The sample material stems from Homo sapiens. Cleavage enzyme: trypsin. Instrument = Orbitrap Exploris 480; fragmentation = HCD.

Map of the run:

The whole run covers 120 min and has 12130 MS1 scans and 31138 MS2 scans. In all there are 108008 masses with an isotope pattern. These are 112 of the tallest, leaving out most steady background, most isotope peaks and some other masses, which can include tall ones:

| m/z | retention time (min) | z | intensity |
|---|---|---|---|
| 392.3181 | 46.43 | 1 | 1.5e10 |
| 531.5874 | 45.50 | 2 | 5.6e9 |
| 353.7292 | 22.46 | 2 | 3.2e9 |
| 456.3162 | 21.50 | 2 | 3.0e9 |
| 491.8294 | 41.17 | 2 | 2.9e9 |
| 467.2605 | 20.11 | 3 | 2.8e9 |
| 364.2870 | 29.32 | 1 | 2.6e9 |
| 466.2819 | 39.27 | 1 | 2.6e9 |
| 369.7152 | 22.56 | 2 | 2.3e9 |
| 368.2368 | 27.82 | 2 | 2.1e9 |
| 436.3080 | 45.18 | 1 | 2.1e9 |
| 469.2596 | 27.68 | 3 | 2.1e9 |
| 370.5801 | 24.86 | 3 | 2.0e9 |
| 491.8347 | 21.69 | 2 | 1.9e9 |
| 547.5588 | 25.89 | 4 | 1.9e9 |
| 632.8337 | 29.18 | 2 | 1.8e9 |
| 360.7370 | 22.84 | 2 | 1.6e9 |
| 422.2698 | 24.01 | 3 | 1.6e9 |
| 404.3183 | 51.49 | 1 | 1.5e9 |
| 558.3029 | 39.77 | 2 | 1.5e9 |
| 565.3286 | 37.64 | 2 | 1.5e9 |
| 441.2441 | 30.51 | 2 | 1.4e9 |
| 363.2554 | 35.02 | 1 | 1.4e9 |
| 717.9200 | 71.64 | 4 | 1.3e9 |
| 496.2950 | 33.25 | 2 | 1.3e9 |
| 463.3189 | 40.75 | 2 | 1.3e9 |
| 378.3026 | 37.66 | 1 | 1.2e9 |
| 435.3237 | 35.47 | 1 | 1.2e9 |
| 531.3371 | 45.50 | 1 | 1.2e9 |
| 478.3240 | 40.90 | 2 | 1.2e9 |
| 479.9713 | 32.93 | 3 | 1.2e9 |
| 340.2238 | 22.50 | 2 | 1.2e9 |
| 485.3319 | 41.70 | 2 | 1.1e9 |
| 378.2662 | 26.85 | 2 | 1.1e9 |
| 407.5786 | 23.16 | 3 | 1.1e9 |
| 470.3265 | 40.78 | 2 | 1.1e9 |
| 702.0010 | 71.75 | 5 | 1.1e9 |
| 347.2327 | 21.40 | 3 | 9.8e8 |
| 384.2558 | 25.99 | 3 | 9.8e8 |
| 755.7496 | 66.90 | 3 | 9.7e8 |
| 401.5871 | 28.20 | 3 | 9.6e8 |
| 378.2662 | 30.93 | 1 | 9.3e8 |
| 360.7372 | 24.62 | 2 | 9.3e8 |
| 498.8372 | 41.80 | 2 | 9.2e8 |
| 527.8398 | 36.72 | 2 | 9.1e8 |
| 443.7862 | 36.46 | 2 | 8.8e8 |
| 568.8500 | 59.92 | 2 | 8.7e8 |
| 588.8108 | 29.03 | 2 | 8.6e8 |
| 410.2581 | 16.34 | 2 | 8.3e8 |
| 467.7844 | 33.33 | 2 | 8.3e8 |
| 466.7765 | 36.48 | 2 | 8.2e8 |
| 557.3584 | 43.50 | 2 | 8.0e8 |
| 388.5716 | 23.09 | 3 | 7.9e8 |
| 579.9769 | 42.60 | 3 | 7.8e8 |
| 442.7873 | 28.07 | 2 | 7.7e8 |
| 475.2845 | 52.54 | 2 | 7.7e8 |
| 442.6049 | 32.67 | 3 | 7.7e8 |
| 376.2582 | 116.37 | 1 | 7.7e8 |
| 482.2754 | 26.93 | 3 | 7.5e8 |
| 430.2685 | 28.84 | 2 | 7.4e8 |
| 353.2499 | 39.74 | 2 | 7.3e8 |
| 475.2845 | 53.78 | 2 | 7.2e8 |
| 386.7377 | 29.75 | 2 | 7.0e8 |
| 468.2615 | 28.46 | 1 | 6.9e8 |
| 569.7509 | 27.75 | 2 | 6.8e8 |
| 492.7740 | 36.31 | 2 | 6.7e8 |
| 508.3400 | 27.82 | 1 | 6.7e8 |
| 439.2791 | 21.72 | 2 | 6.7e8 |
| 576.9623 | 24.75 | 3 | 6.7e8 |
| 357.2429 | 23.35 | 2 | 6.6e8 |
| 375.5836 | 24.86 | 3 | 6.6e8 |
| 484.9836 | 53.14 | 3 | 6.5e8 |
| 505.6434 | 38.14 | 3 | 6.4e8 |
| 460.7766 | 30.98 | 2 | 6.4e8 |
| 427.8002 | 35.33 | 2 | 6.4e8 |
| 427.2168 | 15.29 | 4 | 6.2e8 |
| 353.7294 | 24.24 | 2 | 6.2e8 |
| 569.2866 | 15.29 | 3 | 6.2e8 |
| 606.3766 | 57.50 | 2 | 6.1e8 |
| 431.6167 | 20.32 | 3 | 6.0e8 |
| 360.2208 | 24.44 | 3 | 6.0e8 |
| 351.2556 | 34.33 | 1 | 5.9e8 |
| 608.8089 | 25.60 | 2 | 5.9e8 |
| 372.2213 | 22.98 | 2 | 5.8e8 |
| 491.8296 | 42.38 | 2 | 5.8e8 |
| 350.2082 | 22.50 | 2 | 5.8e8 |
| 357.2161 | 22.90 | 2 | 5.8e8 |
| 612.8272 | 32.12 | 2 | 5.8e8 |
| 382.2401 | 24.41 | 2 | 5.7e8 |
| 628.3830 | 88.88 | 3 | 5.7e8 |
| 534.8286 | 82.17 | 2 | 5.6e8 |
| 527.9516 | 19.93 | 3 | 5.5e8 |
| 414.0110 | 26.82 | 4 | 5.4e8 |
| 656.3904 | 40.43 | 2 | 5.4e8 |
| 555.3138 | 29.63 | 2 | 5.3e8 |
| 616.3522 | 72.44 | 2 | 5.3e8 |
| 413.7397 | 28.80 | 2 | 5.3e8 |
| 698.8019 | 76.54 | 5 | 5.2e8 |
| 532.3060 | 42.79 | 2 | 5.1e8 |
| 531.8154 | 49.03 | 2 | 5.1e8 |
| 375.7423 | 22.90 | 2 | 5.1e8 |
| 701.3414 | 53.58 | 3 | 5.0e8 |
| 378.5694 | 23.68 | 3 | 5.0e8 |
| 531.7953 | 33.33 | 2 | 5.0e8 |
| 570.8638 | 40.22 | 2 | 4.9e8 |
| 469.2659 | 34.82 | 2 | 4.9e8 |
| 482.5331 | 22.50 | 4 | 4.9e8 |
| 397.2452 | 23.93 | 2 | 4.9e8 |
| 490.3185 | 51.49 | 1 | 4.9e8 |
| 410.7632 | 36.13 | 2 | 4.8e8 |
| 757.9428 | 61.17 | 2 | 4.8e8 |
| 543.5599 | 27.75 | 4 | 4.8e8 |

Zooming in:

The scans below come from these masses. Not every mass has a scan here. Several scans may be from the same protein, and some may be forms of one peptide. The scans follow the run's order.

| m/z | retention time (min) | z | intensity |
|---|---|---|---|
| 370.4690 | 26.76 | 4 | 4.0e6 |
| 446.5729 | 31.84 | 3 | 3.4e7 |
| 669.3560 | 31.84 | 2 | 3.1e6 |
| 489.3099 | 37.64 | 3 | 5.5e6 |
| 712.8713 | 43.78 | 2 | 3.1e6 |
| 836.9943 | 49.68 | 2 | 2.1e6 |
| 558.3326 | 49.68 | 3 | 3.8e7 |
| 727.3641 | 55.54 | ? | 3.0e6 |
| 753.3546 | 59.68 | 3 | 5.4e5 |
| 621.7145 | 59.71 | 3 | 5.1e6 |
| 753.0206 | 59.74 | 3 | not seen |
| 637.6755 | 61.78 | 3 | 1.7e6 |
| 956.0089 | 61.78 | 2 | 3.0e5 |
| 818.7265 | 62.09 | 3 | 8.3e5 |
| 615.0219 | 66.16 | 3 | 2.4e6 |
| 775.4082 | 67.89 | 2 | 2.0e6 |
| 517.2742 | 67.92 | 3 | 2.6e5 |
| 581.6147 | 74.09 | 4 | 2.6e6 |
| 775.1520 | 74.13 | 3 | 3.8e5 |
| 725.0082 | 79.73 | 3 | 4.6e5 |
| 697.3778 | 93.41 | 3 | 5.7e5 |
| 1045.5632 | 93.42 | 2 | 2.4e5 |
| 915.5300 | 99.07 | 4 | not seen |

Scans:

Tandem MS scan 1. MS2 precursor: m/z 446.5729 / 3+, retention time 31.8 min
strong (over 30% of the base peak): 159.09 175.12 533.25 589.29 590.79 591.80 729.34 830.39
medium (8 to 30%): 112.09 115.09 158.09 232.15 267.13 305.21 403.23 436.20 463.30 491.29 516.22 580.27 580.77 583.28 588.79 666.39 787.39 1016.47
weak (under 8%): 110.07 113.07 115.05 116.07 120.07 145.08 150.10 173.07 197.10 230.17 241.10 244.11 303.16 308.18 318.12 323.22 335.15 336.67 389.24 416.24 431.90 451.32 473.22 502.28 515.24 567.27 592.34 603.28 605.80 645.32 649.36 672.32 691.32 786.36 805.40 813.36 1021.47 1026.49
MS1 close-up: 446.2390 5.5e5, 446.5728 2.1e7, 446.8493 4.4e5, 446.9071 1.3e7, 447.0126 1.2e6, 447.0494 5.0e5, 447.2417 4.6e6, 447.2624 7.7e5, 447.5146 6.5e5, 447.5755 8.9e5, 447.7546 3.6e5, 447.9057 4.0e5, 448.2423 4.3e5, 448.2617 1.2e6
Candidates, best first: {"(tmtpro)-WTGRPTC(cam)R": 0.99}
Protein: Complement factor H (CFH, P08603)
Assigned peaks: Imm-R-NH3 (112.09), y1-NH3 (158.09), Imm-W (159.09), y1 (175.12), y4^2+ (267.13), cleaved tag (305.21), y2-NH3 (318.12), y2 (335.15), y5-NH3^2+ (336.67), b4^2+ (403.23), y3 (436.20), a1 (463.30), b1 (491.29), b6^2+ (502.28), y4-H2O (515.24), y4-NH3 (516.22), y4 (533.25), b2 (592.34), b3 (649.36), y5-NH3 (672.32), y6-NH3 (729.34), y7-NH3 (830.39)

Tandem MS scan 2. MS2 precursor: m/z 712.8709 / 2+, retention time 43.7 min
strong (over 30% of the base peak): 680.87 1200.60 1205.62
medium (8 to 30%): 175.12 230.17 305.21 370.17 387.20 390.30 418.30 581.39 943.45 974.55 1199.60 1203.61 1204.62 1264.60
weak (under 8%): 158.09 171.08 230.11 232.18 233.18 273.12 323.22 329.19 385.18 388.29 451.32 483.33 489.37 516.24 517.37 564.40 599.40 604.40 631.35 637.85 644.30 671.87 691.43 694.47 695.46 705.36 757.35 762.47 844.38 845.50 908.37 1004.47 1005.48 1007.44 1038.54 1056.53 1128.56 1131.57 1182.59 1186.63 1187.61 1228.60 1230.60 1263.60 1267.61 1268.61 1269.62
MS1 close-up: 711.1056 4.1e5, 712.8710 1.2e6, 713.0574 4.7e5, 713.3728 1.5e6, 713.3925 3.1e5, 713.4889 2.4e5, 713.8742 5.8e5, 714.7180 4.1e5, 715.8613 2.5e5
Candidates, best first: {"(tmtpro)-IVSSAM(ox)EPDR": 0.99}
Protein: Complement factor H (CFH, P08603)
Assigned peaks: y1-NH3 (158.09), y1 (175.12), y2-NH3 (273.12), cleaved tag (305.21), y3-NH3 (370.17), y3 (387.20), a1 (390.30), b1 (418.30), a2 (489.37), y4 (516.24), b2 (517.37), b3 (604.40), precursor-CH4SO^2+ (680.87), b4 (691.43), y7-CH4SO (757.35), b5 (762.47), y8-CH4SO (844.38), b6-CH4SO (845.50), y8 (908.37), y9-CH4SO (943.45), b7-CH4SO (974.55), y9 (1007.44), b7 (1038.54), b9-CH4SO (1186.63)

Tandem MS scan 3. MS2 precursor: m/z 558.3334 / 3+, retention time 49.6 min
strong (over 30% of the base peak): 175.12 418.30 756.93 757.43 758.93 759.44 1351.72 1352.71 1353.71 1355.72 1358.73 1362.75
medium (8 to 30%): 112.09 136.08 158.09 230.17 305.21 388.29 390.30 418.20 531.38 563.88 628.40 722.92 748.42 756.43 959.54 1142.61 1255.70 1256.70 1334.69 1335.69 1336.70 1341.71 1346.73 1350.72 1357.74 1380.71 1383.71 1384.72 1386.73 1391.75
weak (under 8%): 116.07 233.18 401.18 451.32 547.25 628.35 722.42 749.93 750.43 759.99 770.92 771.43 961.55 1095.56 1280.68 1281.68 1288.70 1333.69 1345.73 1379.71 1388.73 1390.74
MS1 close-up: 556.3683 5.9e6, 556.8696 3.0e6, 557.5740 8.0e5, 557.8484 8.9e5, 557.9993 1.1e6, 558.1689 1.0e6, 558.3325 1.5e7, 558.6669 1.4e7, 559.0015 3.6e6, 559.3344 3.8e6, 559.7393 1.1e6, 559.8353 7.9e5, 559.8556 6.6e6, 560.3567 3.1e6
Candidates, best first: {"(tmtpro)-IIYK(tmtpro)ENER": 0.99}
Protein: Complement factor H (CFH, P08603)
Assigned peaks: Imm-R-NH3 (112.09), Imm-Y (136.08), y1-NH3 (158.09), y1 (175.12), cleaved tag (305.21), a1 (390.30), y3-NH3 (401.18), y3 (418.20), b1 (418.30), b2 (531.38), y4 (547.25), b4^2+ (563.88), y7^2+ (628.35), b5^2+ (628.40), y6 (1142.61), y7 (1255.70), y7 isotope (1256.70)

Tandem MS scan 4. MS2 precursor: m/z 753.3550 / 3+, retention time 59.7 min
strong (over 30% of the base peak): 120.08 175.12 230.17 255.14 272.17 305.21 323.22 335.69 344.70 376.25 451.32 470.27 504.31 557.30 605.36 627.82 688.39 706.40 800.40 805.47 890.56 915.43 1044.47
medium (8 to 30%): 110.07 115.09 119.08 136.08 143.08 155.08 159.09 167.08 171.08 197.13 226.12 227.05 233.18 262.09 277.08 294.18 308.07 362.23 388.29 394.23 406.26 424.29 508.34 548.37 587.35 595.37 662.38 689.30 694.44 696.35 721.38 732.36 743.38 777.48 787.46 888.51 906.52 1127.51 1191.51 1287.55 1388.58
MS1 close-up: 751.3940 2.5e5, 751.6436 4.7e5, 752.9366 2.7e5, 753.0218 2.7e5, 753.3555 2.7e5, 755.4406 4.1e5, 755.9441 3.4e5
Candidates, best first: {"(tmtpro)-AQTTVTC(cam)M(ox)EN(deam)GWSPTPR via the M+1 peak": 0.90}
Protein: Complement factor H (CFH, P08603)
Assigned peaks: Imm-W (159.09), y1 (175.12), y2-NH3 (255.14), int. TC(cam) (262.09), y2 (272.17), int. M(ox)E (277.08), cleaved tag (305.21), int. C(cam)M(ox) (308.07), b1 (376.25), y4 (470.27), b2 (504.31), y5 (557.30), b3-H2O (587.35), b3 (605.36), b4-H2O (688.39), b4 (706.40), y6 (743.38), a5 (777.48), b5-H2O (787.46), y7 (800.40), b5 (805.47), b6-H2O (888.51), b6 (906.52), y8 (915.43), y9 (1044.47), y10-CH4SO (1127.51), y10 (1191.51), y12-CH4SO (1388.58)

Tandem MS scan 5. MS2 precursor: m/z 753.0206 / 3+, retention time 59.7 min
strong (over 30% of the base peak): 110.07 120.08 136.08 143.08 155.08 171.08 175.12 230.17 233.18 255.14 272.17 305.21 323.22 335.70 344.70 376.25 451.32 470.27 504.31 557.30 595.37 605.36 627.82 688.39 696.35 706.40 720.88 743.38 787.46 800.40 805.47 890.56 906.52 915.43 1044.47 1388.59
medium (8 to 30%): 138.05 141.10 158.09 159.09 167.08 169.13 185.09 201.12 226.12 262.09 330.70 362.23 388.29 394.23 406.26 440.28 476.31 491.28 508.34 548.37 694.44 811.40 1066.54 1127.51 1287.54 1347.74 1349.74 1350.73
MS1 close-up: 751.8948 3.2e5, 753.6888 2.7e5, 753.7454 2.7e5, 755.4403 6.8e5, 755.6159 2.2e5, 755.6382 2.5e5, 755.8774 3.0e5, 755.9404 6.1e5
Candidates, best first: {"(tmtpro)-AQTTVTC(cam)M(ox)EN(deam)GWSPTPR": 0.99}
Protein: Complement factor H (CFH, P08603)
Assigned peaks: y1-NH3 (158.09), Imm-W (159.09), int. SP-H2O (167.08), y1 (175.12), int. SP (185.09), int. TV (201.12), y2-NH3 (255.14), int. TC(cam) (262.09), y2 (272.17), cleaved tag (305.21), b1 (376.25), y4 (470.27), a2 (476.31), b2 (504.31), y5 (557.30), b3 (605.36), b4-H2O (688.39), b4 (706.40), y6 (743.38), b5-H2O (787.46), y7 (800.40), b5 (805.47), b6 (906.52), y8 (915.43), y9 (1044.47), b7 (1066.54), y10-CH4SO (1127.51), y11-CH4SO (1287.54), y12-CH4SO (1388.59)

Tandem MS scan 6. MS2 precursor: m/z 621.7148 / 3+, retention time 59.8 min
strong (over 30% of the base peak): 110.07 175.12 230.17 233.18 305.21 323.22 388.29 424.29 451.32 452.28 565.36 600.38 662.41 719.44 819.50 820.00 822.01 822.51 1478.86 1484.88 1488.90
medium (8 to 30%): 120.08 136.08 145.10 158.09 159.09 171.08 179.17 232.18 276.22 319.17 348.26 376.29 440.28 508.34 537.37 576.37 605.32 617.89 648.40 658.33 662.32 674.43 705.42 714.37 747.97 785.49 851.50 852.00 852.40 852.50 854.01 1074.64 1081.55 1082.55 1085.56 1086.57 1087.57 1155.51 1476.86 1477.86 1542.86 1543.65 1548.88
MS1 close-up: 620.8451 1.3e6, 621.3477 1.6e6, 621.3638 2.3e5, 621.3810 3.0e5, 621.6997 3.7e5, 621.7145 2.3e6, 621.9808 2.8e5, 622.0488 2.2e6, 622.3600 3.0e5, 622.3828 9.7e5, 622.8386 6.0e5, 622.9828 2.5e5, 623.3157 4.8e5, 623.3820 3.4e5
Candidates, best first: {"(tmtpro)-FLM(ox)K(tmtpro)GPNK(tmtpro)": 0.99}
Protein: Complement factor H (CFH, P08603)
Assigned peaks: Imm-F (120.08), cleaved tag (305.21), a1 (424.29), y1 (451.32), b1 (452.28), a2 (537.37), b2 (565.36), y5^2+ (576.37), precursor-CH4SO^3+ (600.38), b3-CH4SO (648.40), y3 (662.41), y4 (719.44)

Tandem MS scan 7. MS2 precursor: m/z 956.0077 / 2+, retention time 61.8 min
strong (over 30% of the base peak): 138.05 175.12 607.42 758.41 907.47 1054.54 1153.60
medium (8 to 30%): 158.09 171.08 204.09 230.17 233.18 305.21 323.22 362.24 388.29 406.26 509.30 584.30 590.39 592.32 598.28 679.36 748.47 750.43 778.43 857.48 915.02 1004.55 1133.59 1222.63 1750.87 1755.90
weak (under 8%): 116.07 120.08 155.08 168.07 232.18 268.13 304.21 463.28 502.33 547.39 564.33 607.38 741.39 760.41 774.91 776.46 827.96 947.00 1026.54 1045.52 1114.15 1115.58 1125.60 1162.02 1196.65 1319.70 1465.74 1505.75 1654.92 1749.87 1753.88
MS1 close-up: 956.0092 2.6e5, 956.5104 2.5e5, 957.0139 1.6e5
Candidates, best first: {"(tmtpro)-TGESVEFVC(triox)K(tmtpro)R": 0.90}
Protein: Complement factor H (CFH, P08603)
Assigned peaks: Imm-F (120.08), y1-NH3 (158.09), y1 (175.12), cleaved tag (305.21), b1 (406.26), b2 (463.28), a3 (564.33), int. C(triox)K(tmtpro) (584.30), y2-NH3 (590.39), b3 (592.32), y2 (607.42), b4 (679.36), y3-NH3 (741.39), a5 (750.43), y3 (758.41), b5-H2O (760.41), b5 (778.43), y4 (857.48), b6 (907.47), precursor-H2O^2+ (947.00), y5 (1004.55), a7 (1026.54), b7 (1054.54), y6-H2O (1115.58), a8 (1125.60), y6 (1133.59), b8 (1153.60), y8 (1319.70), y10 (1505.75)

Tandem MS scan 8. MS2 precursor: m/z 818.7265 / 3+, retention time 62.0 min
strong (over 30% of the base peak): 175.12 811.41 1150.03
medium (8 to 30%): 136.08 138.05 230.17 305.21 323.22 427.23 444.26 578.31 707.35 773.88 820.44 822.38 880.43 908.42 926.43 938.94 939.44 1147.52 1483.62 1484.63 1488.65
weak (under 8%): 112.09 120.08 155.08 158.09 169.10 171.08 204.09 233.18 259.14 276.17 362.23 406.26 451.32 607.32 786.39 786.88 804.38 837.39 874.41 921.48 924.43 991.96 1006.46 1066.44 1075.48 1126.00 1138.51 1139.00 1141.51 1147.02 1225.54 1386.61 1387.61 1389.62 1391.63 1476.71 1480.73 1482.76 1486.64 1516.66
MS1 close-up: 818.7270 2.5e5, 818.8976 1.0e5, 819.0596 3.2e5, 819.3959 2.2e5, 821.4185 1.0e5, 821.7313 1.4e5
Candidates, best first: {"(tmtpro)-TGDEITYQC(cam)RN(deam)GFYPATR": 0.99}
Protein: Complement factor H (CFH, P08603)
Assigned peaks: Imm-R-NH3 (112.09), Imm-F (120.08), Imm-Y (136.08), y1-NH3 (158.09), int. PA (169.10), y1 (175.12), y2-NH3 (259.14), y2 (276.17), cleaved tag (305.21), b1 (406.26), y4-NH3 (427.23), y4 (444.26), b3 (578.31), y5 (607.32), b4 (707.35), y7 (811.41), b5 (820.44), b11^2+ (822.38), y14^2+ (874.41), y8-H2O (908.42), b6 (921.48), b13^2+ (924.43), y8 (926.43), y15^2+ (938.94), y15^2+ isotope (939.44), y10-NH3 (1225.54), y12-NH3 (1516.66)

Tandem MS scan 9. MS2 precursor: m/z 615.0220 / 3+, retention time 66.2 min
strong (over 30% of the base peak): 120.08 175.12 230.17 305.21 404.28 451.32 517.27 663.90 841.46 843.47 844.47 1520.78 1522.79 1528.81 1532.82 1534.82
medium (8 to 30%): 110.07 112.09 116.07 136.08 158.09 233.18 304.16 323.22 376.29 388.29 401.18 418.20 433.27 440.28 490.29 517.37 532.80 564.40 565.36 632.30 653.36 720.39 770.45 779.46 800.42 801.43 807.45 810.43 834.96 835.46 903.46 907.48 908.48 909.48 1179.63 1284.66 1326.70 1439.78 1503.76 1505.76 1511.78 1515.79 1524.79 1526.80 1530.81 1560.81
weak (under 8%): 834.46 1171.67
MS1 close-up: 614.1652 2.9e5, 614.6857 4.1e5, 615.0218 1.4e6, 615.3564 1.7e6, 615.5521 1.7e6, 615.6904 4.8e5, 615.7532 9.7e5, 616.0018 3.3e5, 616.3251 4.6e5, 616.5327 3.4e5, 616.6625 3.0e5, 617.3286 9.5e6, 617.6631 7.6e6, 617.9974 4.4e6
Candidates, best first: {"(tmtpro)-VLFDK(tmtpro)DVNER": 0.99}
Protein: Signal transducer and activator of transcription 1-alpha/beta (STAT1, P42224)
Assigned peaks: Imm-R-NH3 (112.09), Imm-F (120.08), y1-NH3 (158.09), y1 (175.12), y2 (304.16), cleaved tag (305.21), a1 (376.29), y3-NH3 (401.18), b1 (404.28), y3 (418.20), y4 (517.27), b2 (517.37), y6^2+ (532.80), y5 (632.30), b6^2+ (663.90), y9^2+ (720.39), b8^2+ (770.45), b4 (779.46), int. FDK(tmtpro)D (810.43), y7 (1179.63), y8 (1326.70), y9 (1439.78)

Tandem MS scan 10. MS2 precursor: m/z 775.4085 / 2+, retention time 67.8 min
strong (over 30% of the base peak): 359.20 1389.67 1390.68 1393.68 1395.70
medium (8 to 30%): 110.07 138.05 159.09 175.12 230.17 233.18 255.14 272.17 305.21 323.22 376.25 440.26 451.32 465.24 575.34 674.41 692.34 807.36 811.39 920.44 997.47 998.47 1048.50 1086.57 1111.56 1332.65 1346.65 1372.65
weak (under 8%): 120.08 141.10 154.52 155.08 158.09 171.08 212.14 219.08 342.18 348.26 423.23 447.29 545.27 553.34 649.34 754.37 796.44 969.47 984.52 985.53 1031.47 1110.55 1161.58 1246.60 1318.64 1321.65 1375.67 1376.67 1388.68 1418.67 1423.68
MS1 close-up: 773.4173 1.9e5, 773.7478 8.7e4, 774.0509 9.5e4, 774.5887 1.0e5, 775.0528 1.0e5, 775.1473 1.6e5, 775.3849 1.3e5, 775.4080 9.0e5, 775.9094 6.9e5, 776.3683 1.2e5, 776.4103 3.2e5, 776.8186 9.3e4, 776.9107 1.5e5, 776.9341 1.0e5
Candidates, best first: {"(tmtpro)-C(cam)TSTGWIPAPR": 0.99}
Protein: Complement factor H (CFH, P08603)
Assigned peaks: y1-NH3 (158.09), Imm-W (159.09), y1 (175.12), y2-NH3 (255.14), y2 (272.17), cleaved tag (305.21), y4-NH3 (423.23), y4 (440.26), b1 (465.24), y5 (553.34), b4 (754.37), y7 (796.44), b5 (811.39), a6 (969.47), y9 (984.52), b6 (997.47), b7 (1110.55)

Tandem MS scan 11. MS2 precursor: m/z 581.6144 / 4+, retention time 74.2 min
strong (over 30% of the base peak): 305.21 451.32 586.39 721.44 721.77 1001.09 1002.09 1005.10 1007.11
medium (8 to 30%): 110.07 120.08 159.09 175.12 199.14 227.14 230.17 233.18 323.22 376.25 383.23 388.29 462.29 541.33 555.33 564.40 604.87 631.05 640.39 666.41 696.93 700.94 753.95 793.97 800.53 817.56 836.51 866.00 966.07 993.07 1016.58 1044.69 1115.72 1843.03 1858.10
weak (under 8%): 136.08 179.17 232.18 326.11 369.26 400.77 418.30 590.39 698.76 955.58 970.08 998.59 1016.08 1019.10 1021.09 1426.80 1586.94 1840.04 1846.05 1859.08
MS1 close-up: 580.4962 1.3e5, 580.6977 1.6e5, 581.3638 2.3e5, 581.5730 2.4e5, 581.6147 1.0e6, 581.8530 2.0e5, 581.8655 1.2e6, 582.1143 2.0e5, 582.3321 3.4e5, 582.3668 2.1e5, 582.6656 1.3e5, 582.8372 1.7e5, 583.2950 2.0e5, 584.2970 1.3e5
Candidates, best first: {"(tmtpro)-K(tmtpro)GEWVALNPLRK(tmtpro)": 0.99}
Protein: Complement factor H (CFH, P08603)
Assigned peaks: Imm-W (159.09), cleaved tag (305.21), b1^2+ (369.26), y4-NH3^2+ (400.77), y1 (451.32), b3^2+ (462.29), b4^2+ (555.33), y2-NH3 (590.39), b5^2+ (604.87), b6^2+ (640.39), b7^2+ (696.93), y9^2+ (700.94), b8^2+ (753.95), y11^2+ (793.97), y4-NH3 (800.53), y4 (817.56), y6 (1044.69), y7 (1115.72), y11 (1586.94)

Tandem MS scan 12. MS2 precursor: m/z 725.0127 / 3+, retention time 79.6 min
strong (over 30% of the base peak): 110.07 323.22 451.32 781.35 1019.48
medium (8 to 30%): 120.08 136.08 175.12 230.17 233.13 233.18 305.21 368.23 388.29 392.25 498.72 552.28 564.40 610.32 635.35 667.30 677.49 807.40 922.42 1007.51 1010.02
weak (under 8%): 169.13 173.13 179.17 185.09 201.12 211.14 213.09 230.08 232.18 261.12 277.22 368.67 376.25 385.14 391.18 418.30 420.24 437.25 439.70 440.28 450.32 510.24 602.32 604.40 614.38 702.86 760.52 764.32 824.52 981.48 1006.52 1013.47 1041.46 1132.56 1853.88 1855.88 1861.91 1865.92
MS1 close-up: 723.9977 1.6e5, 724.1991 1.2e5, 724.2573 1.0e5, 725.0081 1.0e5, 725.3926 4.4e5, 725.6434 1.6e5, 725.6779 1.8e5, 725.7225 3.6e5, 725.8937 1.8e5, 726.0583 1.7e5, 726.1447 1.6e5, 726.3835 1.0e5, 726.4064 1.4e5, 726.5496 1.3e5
Candidates, best first: {"(tmtpro)-SC(cam)DNPYIPN(deam)GDYSPLR": 0.99}
Protein: Complement factor H (CFH, P08603)
Assigned peaks: Imm-Y (136.08), y1 (175.12), cleaved tag (305.21), y3-NH3 (368.23), int. PN(deam)GD (385.14), b1 (392.25), y9^2+ (510.24), b2 (552.28), y5 (635.35), b3 (667.30), b4-NH3 (764.32), b4 (781.35), y7 (807.40), y8 (922.42), a6 (1013.47), y9 (1019.48), b6 (1041.46), y10 (1132.56)

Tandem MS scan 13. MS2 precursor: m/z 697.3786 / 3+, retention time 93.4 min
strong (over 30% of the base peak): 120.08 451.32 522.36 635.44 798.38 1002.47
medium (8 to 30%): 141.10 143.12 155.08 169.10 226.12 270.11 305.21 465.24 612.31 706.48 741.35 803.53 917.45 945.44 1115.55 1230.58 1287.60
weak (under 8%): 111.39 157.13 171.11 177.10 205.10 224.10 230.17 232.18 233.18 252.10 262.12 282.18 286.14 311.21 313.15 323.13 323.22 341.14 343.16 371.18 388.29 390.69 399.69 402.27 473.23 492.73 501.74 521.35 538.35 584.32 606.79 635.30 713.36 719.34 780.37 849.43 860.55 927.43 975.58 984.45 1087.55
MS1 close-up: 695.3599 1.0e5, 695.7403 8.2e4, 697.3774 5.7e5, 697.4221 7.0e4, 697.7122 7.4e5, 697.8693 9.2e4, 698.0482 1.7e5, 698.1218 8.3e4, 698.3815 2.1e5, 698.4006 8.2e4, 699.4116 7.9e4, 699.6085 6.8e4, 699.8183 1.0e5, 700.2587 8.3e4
Candidates, best first: {"(tmtpro)-C(cam)FEGFGIDGPAIAK(tmtpro)": 0.99}
Protein: Complement factor H (CFH, P08603)
Assigned peaks: Imm-F (120.08), int. PA-CO (141.10), int. GI-CO (143.12), int. GP (155.08), int. PA (169.10), int. GI (171.11), int. GF-CO (177.10), int. GF (205.10), int. GPA (226.12), int. GFG (262.12), int. DGP (270.11), int. PAI (282.18), int. GID (286.14), cleaved tag (305.21), int. DGPA (341.14), int. GIDG (343.16), y5^2+ (402.27), y1 (451.32), b1 (465.24), y2 (522.36), a2 (584.32), b2 (612.31), y3 (635.44), y4 (706.48), a3 (713.36), b3 (741.35), b4-H2O (780.37), b4 (798.38), y5 (803.53), y6 (860.55), a5 (917.45), b5-H2O (927.43), b5 (945.44), y7 (975.58), b6-H2O (984.45), b6 (1002.47), a7 (1087.55), b7 (1115.55), b8 (1230.58), b9 (1287.60)

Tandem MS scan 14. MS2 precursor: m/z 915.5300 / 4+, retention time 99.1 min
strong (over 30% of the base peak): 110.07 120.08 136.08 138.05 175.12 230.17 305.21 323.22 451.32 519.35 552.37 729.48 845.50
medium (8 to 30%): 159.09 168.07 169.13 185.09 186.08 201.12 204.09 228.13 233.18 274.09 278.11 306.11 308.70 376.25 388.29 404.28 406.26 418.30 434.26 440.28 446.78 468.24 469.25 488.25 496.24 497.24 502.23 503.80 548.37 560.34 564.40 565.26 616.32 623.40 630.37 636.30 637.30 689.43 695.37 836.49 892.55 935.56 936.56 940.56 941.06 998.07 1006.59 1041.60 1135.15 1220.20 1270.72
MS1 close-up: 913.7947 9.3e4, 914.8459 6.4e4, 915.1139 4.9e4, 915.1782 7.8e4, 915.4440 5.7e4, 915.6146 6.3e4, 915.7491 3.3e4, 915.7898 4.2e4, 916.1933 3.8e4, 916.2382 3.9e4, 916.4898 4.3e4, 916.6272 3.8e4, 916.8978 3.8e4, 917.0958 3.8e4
Candidates, best first: {"(tmtpro)-TIPLYNLTGLSVSN(deam)GK(tmtpro)DQLVVFHTK(tmtpro) via the M+1 peak": 0.85}
Protein: Unconventional myosin-Id (MYO1D, O94832)
Assigned peaks: Imm-H (110.07), Imm-F (120.08), Imm-Y (136.08), int. LS (201.12), int. NL (228.13), int. YN (278.11), cleaved tag (305.21), b1 (406.26), y1 (451.32), int. PLYN (488.25), b2 (519.35), y2 (552.37), y3 (689.43), b4 (729.48), y4 (836.49), b5 (892.55), y5 (935.56), y5 isotope (936.56), y11^2+ (940.56), y11^2+ isotope (941.06), y12^2+ (998.07), b6 (1006.59), y13^2+ (1041.60)

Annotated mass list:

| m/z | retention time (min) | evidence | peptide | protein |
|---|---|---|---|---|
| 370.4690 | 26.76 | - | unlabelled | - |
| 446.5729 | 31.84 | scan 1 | (tmtpro)-WTGRPTC(cam)R | CFH |
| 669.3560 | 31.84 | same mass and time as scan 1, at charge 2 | (tmtpro)-WTGRPTC(cam)R | CFH |
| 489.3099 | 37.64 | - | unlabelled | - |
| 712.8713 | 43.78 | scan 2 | (tmtpro)-IVSSAM(ox)EPDR | CFH |
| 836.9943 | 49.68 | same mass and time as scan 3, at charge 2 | (tmtpro)-IIYK(tmtpro)ENER | CFH |
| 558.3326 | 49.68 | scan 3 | (tmtpro)-IIYK(tmtpro)ENER | CFH |
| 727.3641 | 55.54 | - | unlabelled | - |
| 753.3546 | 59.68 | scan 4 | (tmtpro)-AQTTVTC(cam)M(ox)EN(deam)GWSPTPR via the M+1 peak | CFH |
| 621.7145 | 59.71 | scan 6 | (tmtpro)-FLM(ox)K(tmtpro)GPNK(tmtpro) | CFH |
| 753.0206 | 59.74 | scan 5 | (tmtpro)-AQTTVTC(cam)M(ox)EN(deam)GWSPTPR | CFH |
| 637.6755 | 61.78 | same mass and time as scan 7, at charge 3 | (tmtpro)-TGESVEFVC(triox)K(tmtpro)R | CFH |
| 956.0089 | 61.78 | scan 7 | (tmtpro)-TGESVEFVC(triox)K(tmtpro)R | CFH |
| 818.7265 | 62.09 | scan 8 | (tmtpro)-TGDEITYQC(cam)RN(deam)GFYPATR | CFH |
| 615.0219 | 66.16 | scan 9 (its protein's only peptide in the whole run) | (tmtpro)-VLFDK(tmtpro)DVNER | STAT1 (rests on one peptide) |
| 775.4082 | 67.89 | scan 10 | (tmtpro)-C(cam)TSTGWIPAPR | CFH |
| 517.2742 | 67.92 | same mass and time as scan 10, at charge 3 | (tmtpro)-C(cam)TSTGWIPAPR | CFH |
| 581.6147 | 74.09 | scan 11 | (tmtpro)-K(tmtpro)GEWVALNPLRK(tmtpro) | CFH |
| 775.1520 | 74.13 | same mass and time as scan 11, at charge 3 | (tmtpro)-K(tmtpro)GEWVALNPLRK(tmtpro) | CFH |
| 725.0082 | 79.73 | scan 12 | (tmtpro)-SC(cam)DNPYIPN(deam)GDYSPLR | CFH |
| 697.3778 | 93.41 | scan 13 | (tmtpro)-C(cam)FEGFGIDGPAIAK(tmtpro) | CFH |
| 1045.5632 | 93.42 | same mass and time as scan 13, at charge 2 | (tmtpro)-C(cam)FEGFGIDGPAIAK(tmtpro) | CFH |
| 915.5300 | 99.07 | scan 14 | (tmtpro)-TIPLYNLTGLSVSN(deam)GK(tmtpro)DQLVVFHTK(tmtpro) via the M+1 peak | MYO1D |

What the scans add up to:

- Scans 1, 2, 3, 4, 5, 6, 7, 8, 10, 11, 12 and 13: 11 peptides of Complement factor H (CFH, P08603). These scans cover residues 68-79, 157-166, 225-232, 266-281, 286-303, 309-319, 425-441, 663-670, 959-972, 1037-1044 and 1193-1203 of its 1231 residues.